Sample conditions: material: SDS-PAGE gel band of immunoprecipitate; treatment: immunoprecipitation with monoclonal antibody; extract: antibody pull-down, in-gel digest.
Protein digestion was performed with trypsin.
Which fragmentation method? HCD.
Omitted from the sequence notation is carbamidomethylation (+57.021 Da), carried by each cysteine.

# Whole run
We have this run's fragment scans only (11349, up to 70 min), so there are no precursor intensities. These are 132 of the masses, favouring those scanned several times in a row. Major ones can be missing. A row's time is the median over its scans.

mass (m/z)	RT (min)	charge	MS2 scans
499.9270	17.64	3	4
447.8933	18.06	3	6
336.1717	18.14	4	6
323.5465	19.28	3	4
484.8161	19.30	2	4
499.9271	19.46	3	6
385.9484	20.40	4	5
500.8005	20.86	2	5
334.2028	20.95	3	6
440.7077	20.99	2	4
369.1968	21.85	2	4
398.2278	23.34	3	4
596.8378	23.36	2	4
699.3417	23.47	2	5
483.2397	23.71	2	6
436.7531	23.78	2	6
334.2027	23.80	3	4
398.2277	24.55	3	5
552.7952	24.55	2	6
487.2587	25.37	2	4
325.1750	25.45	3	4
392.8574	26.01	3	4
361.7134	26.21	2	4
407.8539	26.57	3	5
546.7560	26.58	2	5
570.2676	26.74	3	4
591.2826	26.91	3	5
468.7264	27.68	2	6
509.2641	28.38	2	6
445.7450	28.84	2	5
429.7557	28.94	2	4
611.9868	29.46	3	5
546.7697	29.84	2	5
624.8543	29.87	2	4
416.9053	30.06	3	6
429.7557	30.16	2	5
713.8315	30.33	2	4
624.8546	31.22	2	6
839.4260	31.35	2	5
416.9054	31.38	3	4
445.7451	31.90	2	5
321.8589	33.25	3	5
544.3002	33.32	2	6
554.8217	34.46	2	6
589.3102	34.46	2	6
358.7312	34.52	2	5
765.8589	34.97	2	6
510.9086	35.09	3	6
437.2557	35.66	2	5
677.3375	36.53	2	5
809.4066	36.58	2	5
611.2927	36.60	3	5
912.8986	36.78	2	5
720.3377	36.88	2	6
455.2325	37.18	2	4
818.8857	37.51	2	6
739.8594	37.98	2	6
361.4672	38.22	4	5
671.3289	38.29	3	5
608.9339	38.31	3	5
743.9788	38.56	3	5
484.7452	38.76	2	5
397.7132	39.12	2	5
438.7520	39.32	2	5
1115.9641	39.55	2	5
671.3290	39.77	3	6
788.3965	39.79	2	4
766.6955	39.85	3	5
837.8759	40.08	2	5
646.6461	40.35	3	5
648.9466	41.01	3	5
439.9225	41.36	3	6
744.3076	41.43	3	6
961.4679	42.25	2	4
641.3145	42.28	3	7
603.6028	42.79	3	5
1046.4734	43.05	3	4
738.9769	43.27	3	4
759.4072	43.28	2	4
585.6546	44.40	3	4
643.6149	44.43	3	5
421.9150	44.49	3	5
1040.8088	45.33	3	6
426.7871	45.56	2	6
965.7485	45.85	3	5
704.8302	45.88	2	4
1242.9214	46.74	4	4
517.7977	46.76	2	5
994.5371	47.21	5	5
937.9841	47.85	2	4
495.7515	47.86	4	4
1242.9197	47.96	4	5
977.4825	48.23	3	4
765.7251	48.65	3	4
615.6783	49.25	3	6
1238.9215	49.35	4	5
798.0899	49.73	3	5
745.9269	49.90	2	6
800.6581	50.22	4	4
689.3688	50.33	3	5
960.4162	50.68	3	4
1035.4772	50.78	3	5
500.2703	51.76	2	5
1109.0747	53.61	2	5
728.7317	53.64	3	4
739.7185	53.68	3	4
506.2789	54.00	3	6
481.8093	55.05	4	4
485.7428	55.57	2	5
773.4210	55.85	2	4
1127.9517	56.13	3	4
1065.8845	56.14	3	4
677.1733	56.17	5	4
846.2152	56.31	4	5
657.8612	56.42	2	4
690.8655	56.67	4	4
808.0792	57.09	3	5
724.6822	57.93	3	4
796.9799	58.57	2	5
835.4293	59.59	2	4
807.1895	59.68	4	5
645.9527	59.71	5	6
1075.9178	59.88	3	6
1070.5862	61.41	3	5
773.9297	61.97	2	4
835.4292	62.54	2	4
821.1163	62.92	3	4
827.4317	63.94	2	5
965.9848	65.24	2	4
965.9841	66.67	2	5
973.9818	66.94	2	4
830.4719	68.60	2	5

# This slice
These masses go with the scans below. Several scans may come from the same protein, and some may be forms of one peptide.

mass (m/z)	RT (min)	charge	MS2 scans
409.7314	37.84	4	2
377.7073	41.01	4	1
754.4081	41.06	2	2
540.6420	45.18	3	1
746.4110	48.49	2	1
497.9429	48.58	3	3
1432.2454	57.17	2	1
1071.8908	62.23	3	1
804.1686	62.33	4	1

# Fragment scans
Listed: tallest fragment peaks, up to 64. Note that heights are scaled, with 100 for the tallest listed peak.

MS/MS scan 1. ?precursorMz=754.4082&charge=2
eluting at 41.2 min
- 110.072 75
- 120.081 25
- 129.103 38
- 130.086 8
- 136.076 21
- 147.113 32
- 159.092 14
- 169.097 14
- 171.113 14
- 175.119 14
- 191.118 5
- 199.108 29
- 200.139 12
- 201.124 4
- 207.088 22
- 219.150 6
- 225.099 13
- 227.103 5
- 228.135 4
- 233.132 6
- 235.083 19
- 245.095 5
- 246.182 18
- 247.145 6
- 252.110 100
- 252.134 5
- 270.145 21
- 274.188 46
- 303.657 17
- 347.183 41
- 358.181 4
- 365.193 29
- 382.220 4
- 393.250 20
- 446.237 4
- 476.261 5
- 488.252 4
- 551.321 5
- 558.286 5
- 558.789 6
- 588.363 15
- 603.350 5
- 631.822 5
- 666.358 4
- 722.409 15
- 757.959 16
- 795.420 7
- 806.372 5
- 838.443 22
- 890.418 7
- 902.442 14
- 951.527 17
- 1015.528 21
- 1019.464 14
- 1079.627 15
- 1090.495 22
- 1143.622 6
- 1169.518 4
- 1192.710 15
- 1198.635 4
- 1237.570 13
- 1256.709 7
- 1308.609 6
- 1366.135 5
Assignment: HNLKLGFM[+15.9949]SAFVK
Posterior probability: 0.99
Protein: Dihydrolipoyllysine-residue succinyltransferase component of 2-oxoglutarate dehydrogenase complex, mitochondrial (DLST, P36957, Homo sapiens)
Peak labels: 110.072 = imm(H), 120.081 = imm(F), 129.103 = y1-H2O, 130.086 = y1-NH3, 147.113 = y1, 171.113 = internal-LG, 200.139 = internal-NL-CO, 219.150 = internal-FV-CO, 228.135 = internal-NL, 235.083 = b2-NH3, 246.182 = y2, 247.145 = internal-FV, 252.110 = b2, 347.183 = b3-H2O, 365.193 = b3, 393.250 = y3, 476.261 = b4-NH3, 551.321 = y5, 558.286 = b10^2+, 558.789 = b10^2+ isotope, 588.363 = b5-H2O, 631.822 = b11^2+, 722.409 = precursor-CH4SO^2+, 838.443 = y8-CH4SO, 902.442 = y8, 951.527 = y9-CH4SO, 1015.528 = y9, 1079.627 = y10-CH4SO, 1143.622 = y10, 1192.710 = y11-CH4SO, 1198.635 = b11-CH4SO, 1256.709 = y11

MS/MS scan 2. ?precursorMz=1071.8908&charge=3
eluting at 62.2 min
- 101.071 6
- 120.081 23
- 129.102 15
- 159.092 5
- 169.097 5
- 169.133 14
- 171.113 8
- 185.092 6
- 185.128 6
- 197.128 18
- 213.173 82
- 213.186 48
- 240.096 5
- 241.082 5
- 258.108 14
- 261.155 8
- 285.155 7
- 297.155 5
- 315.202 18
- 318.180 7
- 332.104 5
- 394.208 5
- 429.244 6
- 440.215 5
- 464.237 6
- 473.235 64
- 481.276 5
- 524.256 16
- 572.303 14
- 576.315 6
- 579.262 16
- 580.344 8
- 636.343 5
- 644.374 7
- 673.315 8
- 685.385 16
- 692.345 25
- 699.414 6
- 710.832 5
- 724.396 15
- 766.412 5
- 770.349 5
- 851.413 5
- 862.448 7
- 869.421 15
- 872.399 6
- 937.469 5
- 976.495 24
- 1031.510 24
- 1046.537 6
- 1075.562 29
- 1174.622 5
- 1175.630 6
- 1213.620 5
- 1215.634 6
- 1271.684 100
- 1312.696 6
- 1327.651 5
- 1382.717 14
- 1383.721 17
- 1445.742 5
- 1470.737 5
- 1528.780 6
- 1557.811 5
Assignment: LGFM[+15.9949]SAFVKASAFALQEQPVVNAVIDDTTK
Posterior probability: 0.90
Protein: Dihydrolipoyllysine-residue succinyltransferase component of 2-oxoglutarate dehydrogenase complex, mitochondrial (DLST, P36957, Homo sapiens)
Peak labels: 101.071 = imm(Q), 120.081 = imm(F), 129.102 = y1-H2O, 171.113 = b2, 285.155 = internal-VNA, 318.180 = b3, 464.237 = y4, 481.276 = internal-PVVNA, 579.262 = y5, 580.344 = internal-PVVNAV, 636.343 = y12^2+, 692.345 = y6, 770.349 = b7, 851.413 = b8-H2O, 862.448 = y8, 869.421 = b8, 976.495 = y9, 1075.562 = y10, 1174.622 = y11, 1175.630 = y11 isotope, 1271.684 = y12, 1382.717 = y13-NH3, 1383.721 = y13-NH3 isotope, 1528.780 = y14, 1557.811 = b15

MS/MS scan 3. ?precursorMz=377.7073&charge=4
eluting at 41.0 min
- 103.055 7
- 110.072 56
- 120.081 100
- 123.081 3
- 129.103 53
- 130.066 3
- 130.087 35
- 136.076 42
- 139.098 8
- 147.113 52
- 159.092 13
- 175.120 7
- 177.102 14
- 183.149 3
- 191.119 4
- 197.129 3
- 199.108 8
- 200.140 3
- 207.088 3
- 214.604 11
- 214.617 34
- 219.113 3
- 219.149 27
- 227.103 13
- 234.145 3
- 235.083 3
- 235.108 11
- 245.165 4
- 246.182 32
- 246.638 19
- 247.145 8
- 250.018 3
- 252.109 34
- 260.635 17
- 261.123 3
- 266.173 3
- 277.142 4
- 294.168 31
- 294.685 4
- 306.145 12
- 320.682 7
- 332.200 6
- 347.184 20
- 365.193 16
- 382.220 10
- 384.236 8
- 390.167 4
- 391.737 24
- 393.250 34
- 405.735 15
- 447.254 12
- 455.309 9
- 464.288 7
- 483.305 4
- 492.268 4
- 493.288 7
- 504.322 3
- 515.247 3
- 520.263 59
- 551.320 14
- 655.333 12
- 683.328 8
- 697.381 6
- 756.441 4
The same neutral mass as scan 1, in a different charge state and at about the same time. Shared peaks include scan 1's b2, b3, y1, y2, y3 and y5.
Assignment: HNLKLGFM[+15.9949]SAFVK
Posterior probability: 0.99
Protein: Dihydrolipoyllysine-residue succinyltransferase component of 2-oxoglutarate dehydrogenase complex, mitochondrial (DLST, P36957, Homo sapiens)
Peak labels: 110.072 = imm(H), 120.081 = imm(F), 129.103 = y1-H2O, 130.087 = y1-NH3, 147.113 = y1, 191.119 = internal-AF-CO, 197.129 = y3^2+, 219.113 = internal-AF, 235.083 = b2-NH3, 246.182 = y2, 247.145 = b4^2+, 252.109 = b2, 294.685 = b5-H2O^2+, 306.145 = internal-SAF, 332.200 = b6^2+, 347.184 = b3-H2O, 365.193 = b3, 393.250 = y3, 405.735 = b7^2+, 464.288 = y4, 493.288 = b4, 551.320 = y5

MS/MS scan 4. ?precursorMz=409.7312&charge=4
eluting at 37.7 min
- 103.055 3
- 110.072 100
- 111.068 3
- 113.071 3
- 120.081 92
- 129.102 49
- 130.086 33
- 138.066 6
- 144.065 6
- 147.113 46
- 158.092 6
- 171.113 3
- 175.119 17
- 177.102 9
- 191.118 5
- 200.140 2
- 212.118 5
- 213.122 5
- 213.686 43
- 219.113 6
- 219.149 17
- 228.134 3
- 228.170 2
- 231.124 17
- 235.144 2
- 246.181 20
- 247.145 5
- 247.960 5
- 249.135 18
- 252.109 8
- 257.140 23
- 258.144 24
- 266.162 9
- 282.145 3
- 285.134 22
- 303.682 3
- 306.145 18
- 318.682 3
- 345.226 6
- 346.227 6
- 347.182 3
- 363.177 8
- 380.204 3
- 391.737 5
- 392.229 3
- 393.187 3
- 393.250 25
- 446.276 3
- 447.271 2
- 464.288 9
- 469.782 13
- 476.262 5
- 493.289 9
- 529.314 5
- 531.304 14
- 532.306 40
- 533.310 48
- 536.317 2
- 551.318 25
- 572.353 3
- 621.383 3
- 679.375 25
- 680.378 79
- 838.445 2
Compared with scan 1, the neutral mass is about 128.09 Da heavier. Recurring here: that scan's y1, y2, y3 and y5. Shifted by that mass: scan 1's b2 to 380.204 (b3 here), b3 to 493.289 (b4 here).
Assignment: KHNLKLGFM[+15.9949]SAFVK
Posterior probability: 0.99
Protein: Dihydrolipoyllysine-residue succinyltransferase component of 2-oxoglutarate dehydrogenase complex, mitochondrial (DLST, P36957, Homo sapiens)
Peak labels: 110.072 = imm(H), 120.081 = imm(F), 129.102 = y1-H2O, 130.086 = y1-NH3, 147.113 = y1, 171.113 = internal-LG, 191.118 = internal-AF-CO, 200.140 = internal-NL-CO, 219.113 = internal-AF, 228.134 = internal-NL, 228.170 = y2-H2O, 246.181 = y2, 247.145 = b4^2+, 249.135 = b2-NH3, 252.109 = internal-HN, 266.162 = b2, 306.145 = internal-SAF, 363.177 = b3-NH3, 380.204 = b3, 393.250 = y3, 446.276 = y4-H2O, 464.288 = y4, 469.782 = b8^2+, 476.262 = b4-NH3, 493.289 = b4, 533.310 = y5-H2O, 551.318 = y5, 621.383 = b5, 838.445 = y8-CH4SO

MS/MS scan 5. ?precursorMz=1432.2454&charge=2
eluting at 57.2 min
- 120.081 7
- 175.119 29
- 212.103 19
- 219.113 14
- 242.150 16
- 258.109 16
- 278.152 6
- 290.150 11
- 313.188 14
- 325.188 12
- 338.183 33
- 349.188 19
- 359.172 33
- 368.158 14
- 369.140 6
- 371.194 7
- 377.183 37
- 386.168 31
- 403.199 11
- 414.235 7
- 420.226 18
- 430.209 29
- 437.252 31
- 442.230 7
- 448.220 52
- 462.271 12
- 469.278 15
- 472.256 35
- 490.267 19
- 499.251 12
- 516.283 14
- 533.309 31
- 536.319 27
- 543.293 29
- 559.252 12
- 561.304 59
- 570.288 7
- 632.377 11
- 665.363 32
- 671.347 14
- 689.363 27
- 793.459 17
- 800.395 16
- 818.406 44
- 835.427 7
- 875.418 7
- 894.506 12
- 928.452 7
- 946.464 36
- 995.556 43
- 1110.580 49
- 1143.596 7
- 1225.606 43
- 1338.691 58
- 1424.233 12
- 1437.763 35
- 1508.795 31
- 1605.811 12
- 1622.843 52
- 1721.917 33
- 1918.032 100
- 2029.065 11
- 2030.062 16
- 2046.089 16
Assignment: ASAFALQEQPVVNAVIDDTTKEVVYR
Posterior probability: 0.99
Protein: Dihydrolipoyllysine-residue succinyltransferase component of 2-oxoglutarate dehydrogenase complex, mitochondrial (DLST, P36957, Homo sapiens)
Peak labels: 120.081 = imm(F), 175.119 = y1, 212.103 = b3-H2O, 219.113 = internal-AF, 242.150 = internal-LQ, 258.109 = internal-QE, 290.150 = internal-AFA, 313.188 = internal-ALQ, 325.188 = internal-QPV, 338.183 = y2, 349.188 = a4, 359.172 = b4-H2O, 368.158 = internal-QEQ-H2O, 371.194 = internal-LQE, 377.183 = b4, 386.168 = internal-QEQ, 420.226 = y3-NH3, 430.209 = b5-H2O, 437.252 = y3, 442.230 = internal-ALQE, 448.220 = b5, 499.251 = internal-LQEQ, 533.309 = a6, 536.319 = y4, 543.293 = b6-H2O, 561.304 = b6, 665.363 = y5, 671.347 = b7-H2O, 689.363 = b7, 793.459 = y6, 800.395 = b8-H2O, 818.406 = b8, 894.506 = y7, 928.452 = b9-H2O, 946.464 = b9, 995.556 = y8, 1110.580 = y9, 1143.596 = y20-NH3^2+, 1225.606 = y10, 1338.691 = y11, 1437.763 = y12, 1508.795 = y13, 1605.811 = y14-NH3, 1622.843 = y14, 1721.917 = y15, 1918.032 = y17, 2029.065 = y18-NH3, 2030.062 = y18-NH3 isotope, 2046.089 = y18

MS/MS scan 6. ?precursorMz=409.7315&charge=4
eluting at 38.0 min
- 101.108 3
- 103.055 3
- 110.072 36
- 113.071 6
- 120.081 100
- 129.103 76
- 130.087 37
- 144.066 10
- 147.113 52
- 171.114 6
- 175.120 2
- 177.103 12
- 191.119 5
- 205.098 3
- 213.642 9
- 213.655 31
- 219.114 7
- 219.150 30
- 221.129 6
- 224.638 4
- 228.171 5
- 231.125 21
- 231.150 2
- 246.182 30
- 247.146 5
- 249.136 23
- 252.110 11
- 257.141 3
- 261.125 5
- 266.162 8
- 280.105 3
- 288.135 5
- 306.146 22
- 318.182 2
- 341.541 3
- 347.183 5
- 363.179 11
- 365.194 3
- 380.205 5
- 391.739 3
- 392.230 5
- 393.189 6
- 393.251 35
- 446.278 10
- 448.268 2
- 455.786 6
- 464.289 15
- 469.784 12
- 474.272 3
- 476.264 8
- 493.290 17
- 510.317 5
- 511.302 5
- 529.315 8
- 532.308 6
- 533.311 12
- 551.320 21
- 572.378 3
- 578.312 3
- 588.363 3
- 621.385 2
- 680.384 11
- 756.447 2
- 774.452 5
Same precursor as scan 4 and at about the same time. Shared peaks include scan 4's b4^2+, b5, b8^2+, y1, y2, y3, y4 and y5.
Assignment: KHNLKLGFM[+15.9949]SAFVK
Posterior probability: 0.99
Protein: Dihydrolipoyllysine-residue succinyltransferase component of 2-oxoglutarate dehydrogenase complex, mitochondrial (DLST, P36957, Homo sapiens)
Peak labels: 101.108 = a1, 110.072 = imm(H), 120.081 = imm(F), 129.103 = y1-H2O, 130.087 = y1-NH3, 147.113 = y1, 171.114 = internal-LG, 177.103 = internal-GF-CO, 191.119 = internal-AF-CO, 205.098 = internal-GF, 219.114 = internal-AF, 228.171 = y2-H2O, 246.182 = y2, 247.146 = b4^2+, 249.136 = b2-NH3, 252.110 = internal-HN, 266.162 = b2, 288.135 = internal-SAF-H2O, 306.146 = internal-SAF, 318.182 = internal-LGF, 363.179 = b3-NH3, 365.194 = internal-HNL, 380.205 = b3, 393.251 = y3, 446.278 = y4-H2O, 464.289 = y4, 469.784 = b8^2+, 476.264 = b4-NH3, 493.290 = b4, 533.311 = y5-H2O, 551.320 = y5, 621.385 = b5

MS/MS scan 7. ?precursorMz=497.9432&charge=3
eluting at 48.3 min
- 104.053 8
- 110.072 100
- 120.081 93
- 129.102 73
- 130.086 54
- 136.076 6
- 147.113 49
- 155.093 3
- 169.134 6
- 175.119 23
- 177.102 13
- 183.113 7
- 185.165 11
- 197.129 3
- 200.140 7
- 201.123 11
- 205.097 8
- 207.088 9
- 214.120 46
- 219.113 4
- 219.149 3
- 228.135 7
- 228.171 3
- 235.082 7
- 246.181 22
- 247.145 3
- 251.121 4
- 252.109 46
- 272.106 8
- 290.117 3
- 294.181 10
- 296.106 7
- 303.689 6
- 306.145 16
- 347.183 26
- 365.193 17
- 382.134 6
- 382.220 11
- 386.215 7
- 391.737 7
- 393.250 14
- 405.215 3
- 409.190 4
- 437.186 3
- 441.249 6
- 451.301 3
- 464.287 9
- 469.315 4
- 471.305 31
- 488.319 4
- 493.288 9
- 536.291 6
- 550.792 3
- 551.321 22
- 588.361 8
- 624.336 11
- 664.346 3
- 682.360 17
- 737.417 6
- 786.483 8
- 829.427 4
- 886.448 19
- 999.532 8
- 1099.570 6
Compared with scan 3, the neutral mass is about 15.99 Da lighter. Shared peaks include that scan's b4, b4^2+, y1, y2, y3, y3^2+, y4 and y5.
Assignment: HNLKLGFMSAFVK
Posterior probability: 0.99
Protein: Dihydrolipoyllysine-residue succinyltransferase component of 2-oxoglutarate dehydrogenase complex, mitochondrial (DLST, P36957, Homo sapiens)
Peak labels: 104.053 = imm(M), 110.072 = imm(H), 120.081 = imm(F), 129.102 = y1-H2O, 130.086 = y1-NH3, 147.113 = y1, 177.102 = internal-GF-CO, 197.129 = y3^2+, 200.140 = internal-NL-CO, 205.097 = internal-GF, 219.113 = internal-AF, 228.135 = internal-NL, 228.171 = y2-H2O, 235.082 = b2-NH3, 246.181 = y2, 247.145 = b4^2+, 252.109 = b2, 272.106 = internal-MSA-H2O, 290.117 = internal-MSA, 303.689 = b5^2+, 306.145 = internal-SAF, 347.183 = b3-H2O, 365.193 = b3, 393.250 = y3, 405.215 = internal-SAFV, 437.186 = internal-FMSA, 464.287 = y4, 469.315 = internal-NLKL, 493.288 = b4, 551.321 = y5, 588.361 = b5-H2O, 664.346 = y6-H2O, 682.360 = y6, 829.427 = y7, 886.448 = y8, 999.532 = y9, 1099.570 = b10

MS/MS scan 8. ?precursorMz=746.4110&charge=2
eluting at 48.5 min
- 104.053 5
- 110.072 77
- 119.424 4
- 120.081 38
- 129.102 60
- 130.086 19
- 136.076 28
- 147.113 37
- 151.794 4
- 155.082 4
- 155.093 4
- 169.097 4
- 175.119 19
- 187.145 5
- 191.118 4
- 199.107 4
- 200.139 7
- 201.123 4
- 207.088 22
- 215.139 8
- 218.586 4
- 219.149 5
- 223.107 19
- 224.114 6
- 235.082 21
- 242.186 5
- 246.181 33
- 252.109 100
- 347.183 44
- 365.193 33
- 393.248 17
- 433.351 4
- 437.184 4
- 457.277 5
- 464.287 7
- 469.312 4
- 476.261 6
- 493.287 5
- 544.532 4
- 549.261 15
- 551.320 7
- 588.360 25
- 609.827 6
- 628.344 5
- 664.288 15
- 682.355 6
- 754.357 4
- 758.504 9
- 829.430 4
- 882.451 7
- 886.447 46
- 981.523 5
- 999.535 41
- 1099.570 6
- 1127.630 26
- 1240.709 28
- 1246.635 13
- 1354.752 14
Same neutral mass as scan 7, at another charge and at about the same time. The peaks in common include scan 7's y2, y3, y4, y5, y6, y7, y8 and y9.
Assignment: HNLKLGFMSAFVK
Posterior probability: 0.99
Protein: Dihydrolipoyllysine-residue succinyltransferase component of 2-oxoglutarate dehydrogenase complex, mitochondrial (DLST, P36957, Homo sapiens)
Peak labels: 104.053 = imm(M), 110.072 = imm(H), 120.081 = imm(F), 129.102 = y1-H2O, 130.086 = y1-NH3, 147.113 = y1, 224.114 = a2, 235.082 = b2-NH3, 242.186 = internal-LK, 246.181 = y2, 252.109 = b2, 347.183 = b3-H2O, 365.193 = b3, 393.248 = y3, 437.184 = internal-FMSA, 464.287 = y4, 469.312 = internal-NLKL, 476.261 = b4-NH3, 493.287 = b4, 551.320 = y5, 588.360 = b5-H2O, 682.355 = y6, 829.430 = y7, 886.447 = y8, 981.523 = y9-H2O, 999.535 = y9, 1099.570 = b10, 1127.630 = y10, 1240.709 = y11, 1246.635 = b11, 1354.752 = y12

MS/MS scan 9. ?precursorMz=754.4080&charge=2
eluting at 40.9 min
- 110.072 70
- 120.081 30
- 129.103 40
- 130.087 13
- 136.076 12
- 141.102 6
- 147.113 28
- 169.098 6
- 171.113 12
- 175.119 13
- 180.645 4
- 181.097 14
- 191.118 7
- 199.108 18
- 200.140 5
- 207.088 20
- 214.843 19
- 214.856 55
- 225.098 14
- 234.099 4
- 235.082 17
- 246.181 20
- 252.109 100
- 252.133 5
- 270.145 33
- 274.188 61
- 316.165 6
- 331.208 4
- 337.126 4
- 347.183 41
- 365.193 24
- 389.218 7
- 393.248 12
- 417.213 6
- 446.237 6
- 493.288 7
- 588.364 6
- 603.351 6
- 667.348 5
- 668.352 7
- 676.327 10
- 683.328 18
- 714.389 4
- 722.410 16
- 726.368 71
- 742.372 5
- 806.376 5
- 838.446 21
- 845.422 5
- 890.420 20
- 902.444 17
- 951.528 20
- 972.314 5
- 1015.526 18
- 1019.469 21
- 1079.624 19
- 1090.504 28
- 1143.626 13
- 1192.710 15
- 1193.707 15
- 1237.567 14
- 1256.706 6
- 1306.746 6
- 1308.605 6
Same precursor as scan 1 and at about the same time. The peaks in common include that scan's b3, y1, y2, y3, y8, y9, y10 and y11.
Assignment: HNLKLGFM[+15.9949]SAFVK
Posterior probability: 0.99
Protein: Dihydrolipoyllysine-residue succinyltransferase component of 2-oxoglutarate dehydrogenase complex, mitochondrial (DLST, P36957, Homo sapiens)
Peak labels: 110.072 = imm(H), 120.081 = imm(F), 129.103 = y1-H2O, 130.087 = y1-NH3, 147.113 = y1, 234.099 = b2-H2O, 235.082 = b2-NH3, 246.181 = y2, 252.109 = b2, 347.183 = b3-H2O, 365.193 = b3, 393.248 = y3, 493.288 = b4, 588.364 = b5-H2O, 722.410 = precursor-CH4SO^2+, 838.446 = y8-CH4SO, 845.422 = y7, 902.444 = y8, 951.528 = y9-CH4SO, 1015.526 = y9, 1079.624 = y10-CH4SO, 1143.626 = y10, 1192.710 = y11-CH4SO, 1193.707 = y11-CH4SO isotope, 1256.706 = y11, 1306.746 = y12-CH4SO

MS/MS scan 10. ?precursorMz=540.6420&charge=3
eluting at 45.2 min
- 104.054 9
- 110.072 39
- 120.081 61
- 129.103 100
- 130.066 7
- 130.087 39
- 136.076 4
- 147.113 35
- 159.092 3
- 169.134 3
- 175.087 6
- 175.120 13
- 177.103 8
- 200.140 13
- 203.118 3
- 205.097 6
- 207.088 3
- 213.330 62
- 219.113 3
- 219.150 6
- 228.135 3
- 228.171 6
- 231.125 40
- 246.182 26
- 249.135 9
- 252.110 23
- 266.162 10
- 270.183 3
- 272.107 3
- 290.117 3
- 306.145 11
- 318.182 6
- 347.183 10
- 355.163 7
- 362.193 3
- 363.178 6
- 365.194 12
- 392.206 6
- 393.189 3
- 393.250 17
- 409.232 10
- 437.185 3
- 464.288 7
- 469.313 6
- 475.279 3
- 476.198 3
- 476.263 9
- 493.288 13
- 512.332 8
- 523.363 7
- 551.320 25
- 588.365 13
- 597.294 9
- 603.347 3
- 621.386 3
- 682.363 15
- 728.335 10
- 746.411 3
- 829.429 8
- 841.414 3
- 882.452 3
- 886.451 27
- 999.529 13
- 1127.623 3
Against scan 4, the neutral mass is about 15.99 Da lighter. The peaks in common include scan 4's b2, b4, b5, y1, y2, y3, y4 and y5.
Assignment: KHNLKLGFMSAFVK
Posterior probability: 0.99
Protein: Dihydrolipoyllysine-residue succinyltransferase component of 2-oxoglutarate dehydrogenase complex, mitochondrial (DLST, P36957, Homo sapiens)
Peak labels: 104.054 = imm(M), 110.072 = imm(H), 120.081 = imm(F), 129.103 = y1-H2O, 130.087 = y1-NH3, 147.113 = y1, 177.103 = internal-GF-CO, 200.140 = internal-NL-CO, 205.097 = internal-GF, 219.113 = internal-AF, 228.135 = internal-NL, 228.171 = y2-H2O, 246.182 = y2, 249.135 = b2-NH3, 252.110 = internal-HN, 266.162 = b2, 272.107 = internal-MSA-H2O, 290.117 = internal-MSA, 306.145 = internal-SAF, 318.182 = internal-LGF, 362.193 = b3-H2O, 363.178 = b3-NH3, 365.194 = internal-HNL, 393.250 = y3, 437.185 = internal-FMSA, 464.288 = y4, 469.313 = internal-NLKL, 475.279 = b4-H2O, 476.263 = b4-NH3, 493.288 = b4, 551.320 = y5, 621.386 = b5, 682.363 = y6, 746.411 = y13^2+, 829.429 = y7, 886.451 = y8, 999.529 = y9, 1127.623 = y10

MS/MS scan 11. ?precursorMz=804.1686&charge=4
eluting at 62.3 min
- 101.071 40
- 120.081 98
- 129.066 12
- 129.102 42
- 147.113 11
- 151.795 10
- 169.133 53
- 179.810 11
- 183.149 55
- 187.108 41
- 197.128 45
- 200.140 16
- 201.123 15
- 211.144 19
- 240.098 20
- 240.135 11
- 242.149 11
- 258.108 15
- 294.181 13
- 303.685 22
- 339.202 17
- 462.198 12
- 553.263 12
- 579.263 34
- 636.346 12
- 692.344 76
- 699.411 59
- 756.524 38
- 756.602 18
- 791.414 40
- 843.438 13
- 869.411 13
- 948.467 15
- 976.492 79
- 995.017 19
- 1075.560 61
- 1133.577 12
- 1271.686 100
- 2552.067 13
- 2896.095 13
Same neutral mass as scan 2, in a different charge state and at about the same time. Shared peaks include scan 2's y5, y6, y9, y10, y12 and y12^2+.
Assignment: LGFM[+15.9949]SAFVKASAFALQEQPVVNAVIDDTTK
Posterior probability: 0.90
Protein: Dihydrolipoyllysine-residue succinyltransferase component of 2-oxoglutarate dehydrogenase complex, mitochondrial (DLST, P36957, Homo sapiens)
Peak labels: 101.071 = imm(Q), 120.081 = imm(F), 129.102 = y1-H2O, 147.113 = y1, 169.133 = internal-PV-CO, 197.128 = internal-PV, 200.140 = internal-KA, 240.098 = internal-QE-H2O, 242.149 = internal-LQ, 258.108 = internal-QE, 579.263 = y5, 636.346 = y12^2+, 692.344 = y6, 791.414 = y7, 843.438 = b16^2+, 976.492 = y9, 1075.560 = y10, 1271.686 = y12

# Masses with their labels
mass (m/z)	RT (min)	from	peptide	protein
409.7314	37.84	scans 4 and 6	KHNLKLGFM[+15.9949]SAFVK	DLST
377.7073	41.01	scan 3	HNLKLGFM[+15.9949]SAFVK	DLST
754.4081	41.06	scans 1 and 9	HNLKLGFM[+15.9949]SAFVK	DLST
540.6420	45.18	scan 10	KHNLKLGFMSAFVK	DLST
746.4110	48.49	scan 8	HNLKLGFMSAFVK	DLST
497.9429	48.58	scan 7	HNLKLGFMSAFVK	DLST
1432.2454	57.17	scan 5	ASAFALQEQPVVNAVIDDTTKEVVYR	DLST
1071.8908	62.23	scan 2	LGFM[+15.9949]SAFVKASAFALQEQPVVNAVIDDTTK	DLST
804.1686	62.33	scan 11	LGFM[+15.9949]SAFVKASAFALQEQPVVNAVIDDTTK	DLST

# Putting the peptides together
- Scans 1, 2, 3, 4, 5, 6, 7, 8, 9, 10 and 11: 4 peptides of Dihydrolipoyllysine-residue succinyltransferase component of 2-oxoglutarate dehydrogenase complex, mitochondrial (DLST, P36957, Homo sapiens). These scans cover residues 273-312 of its 453 residues.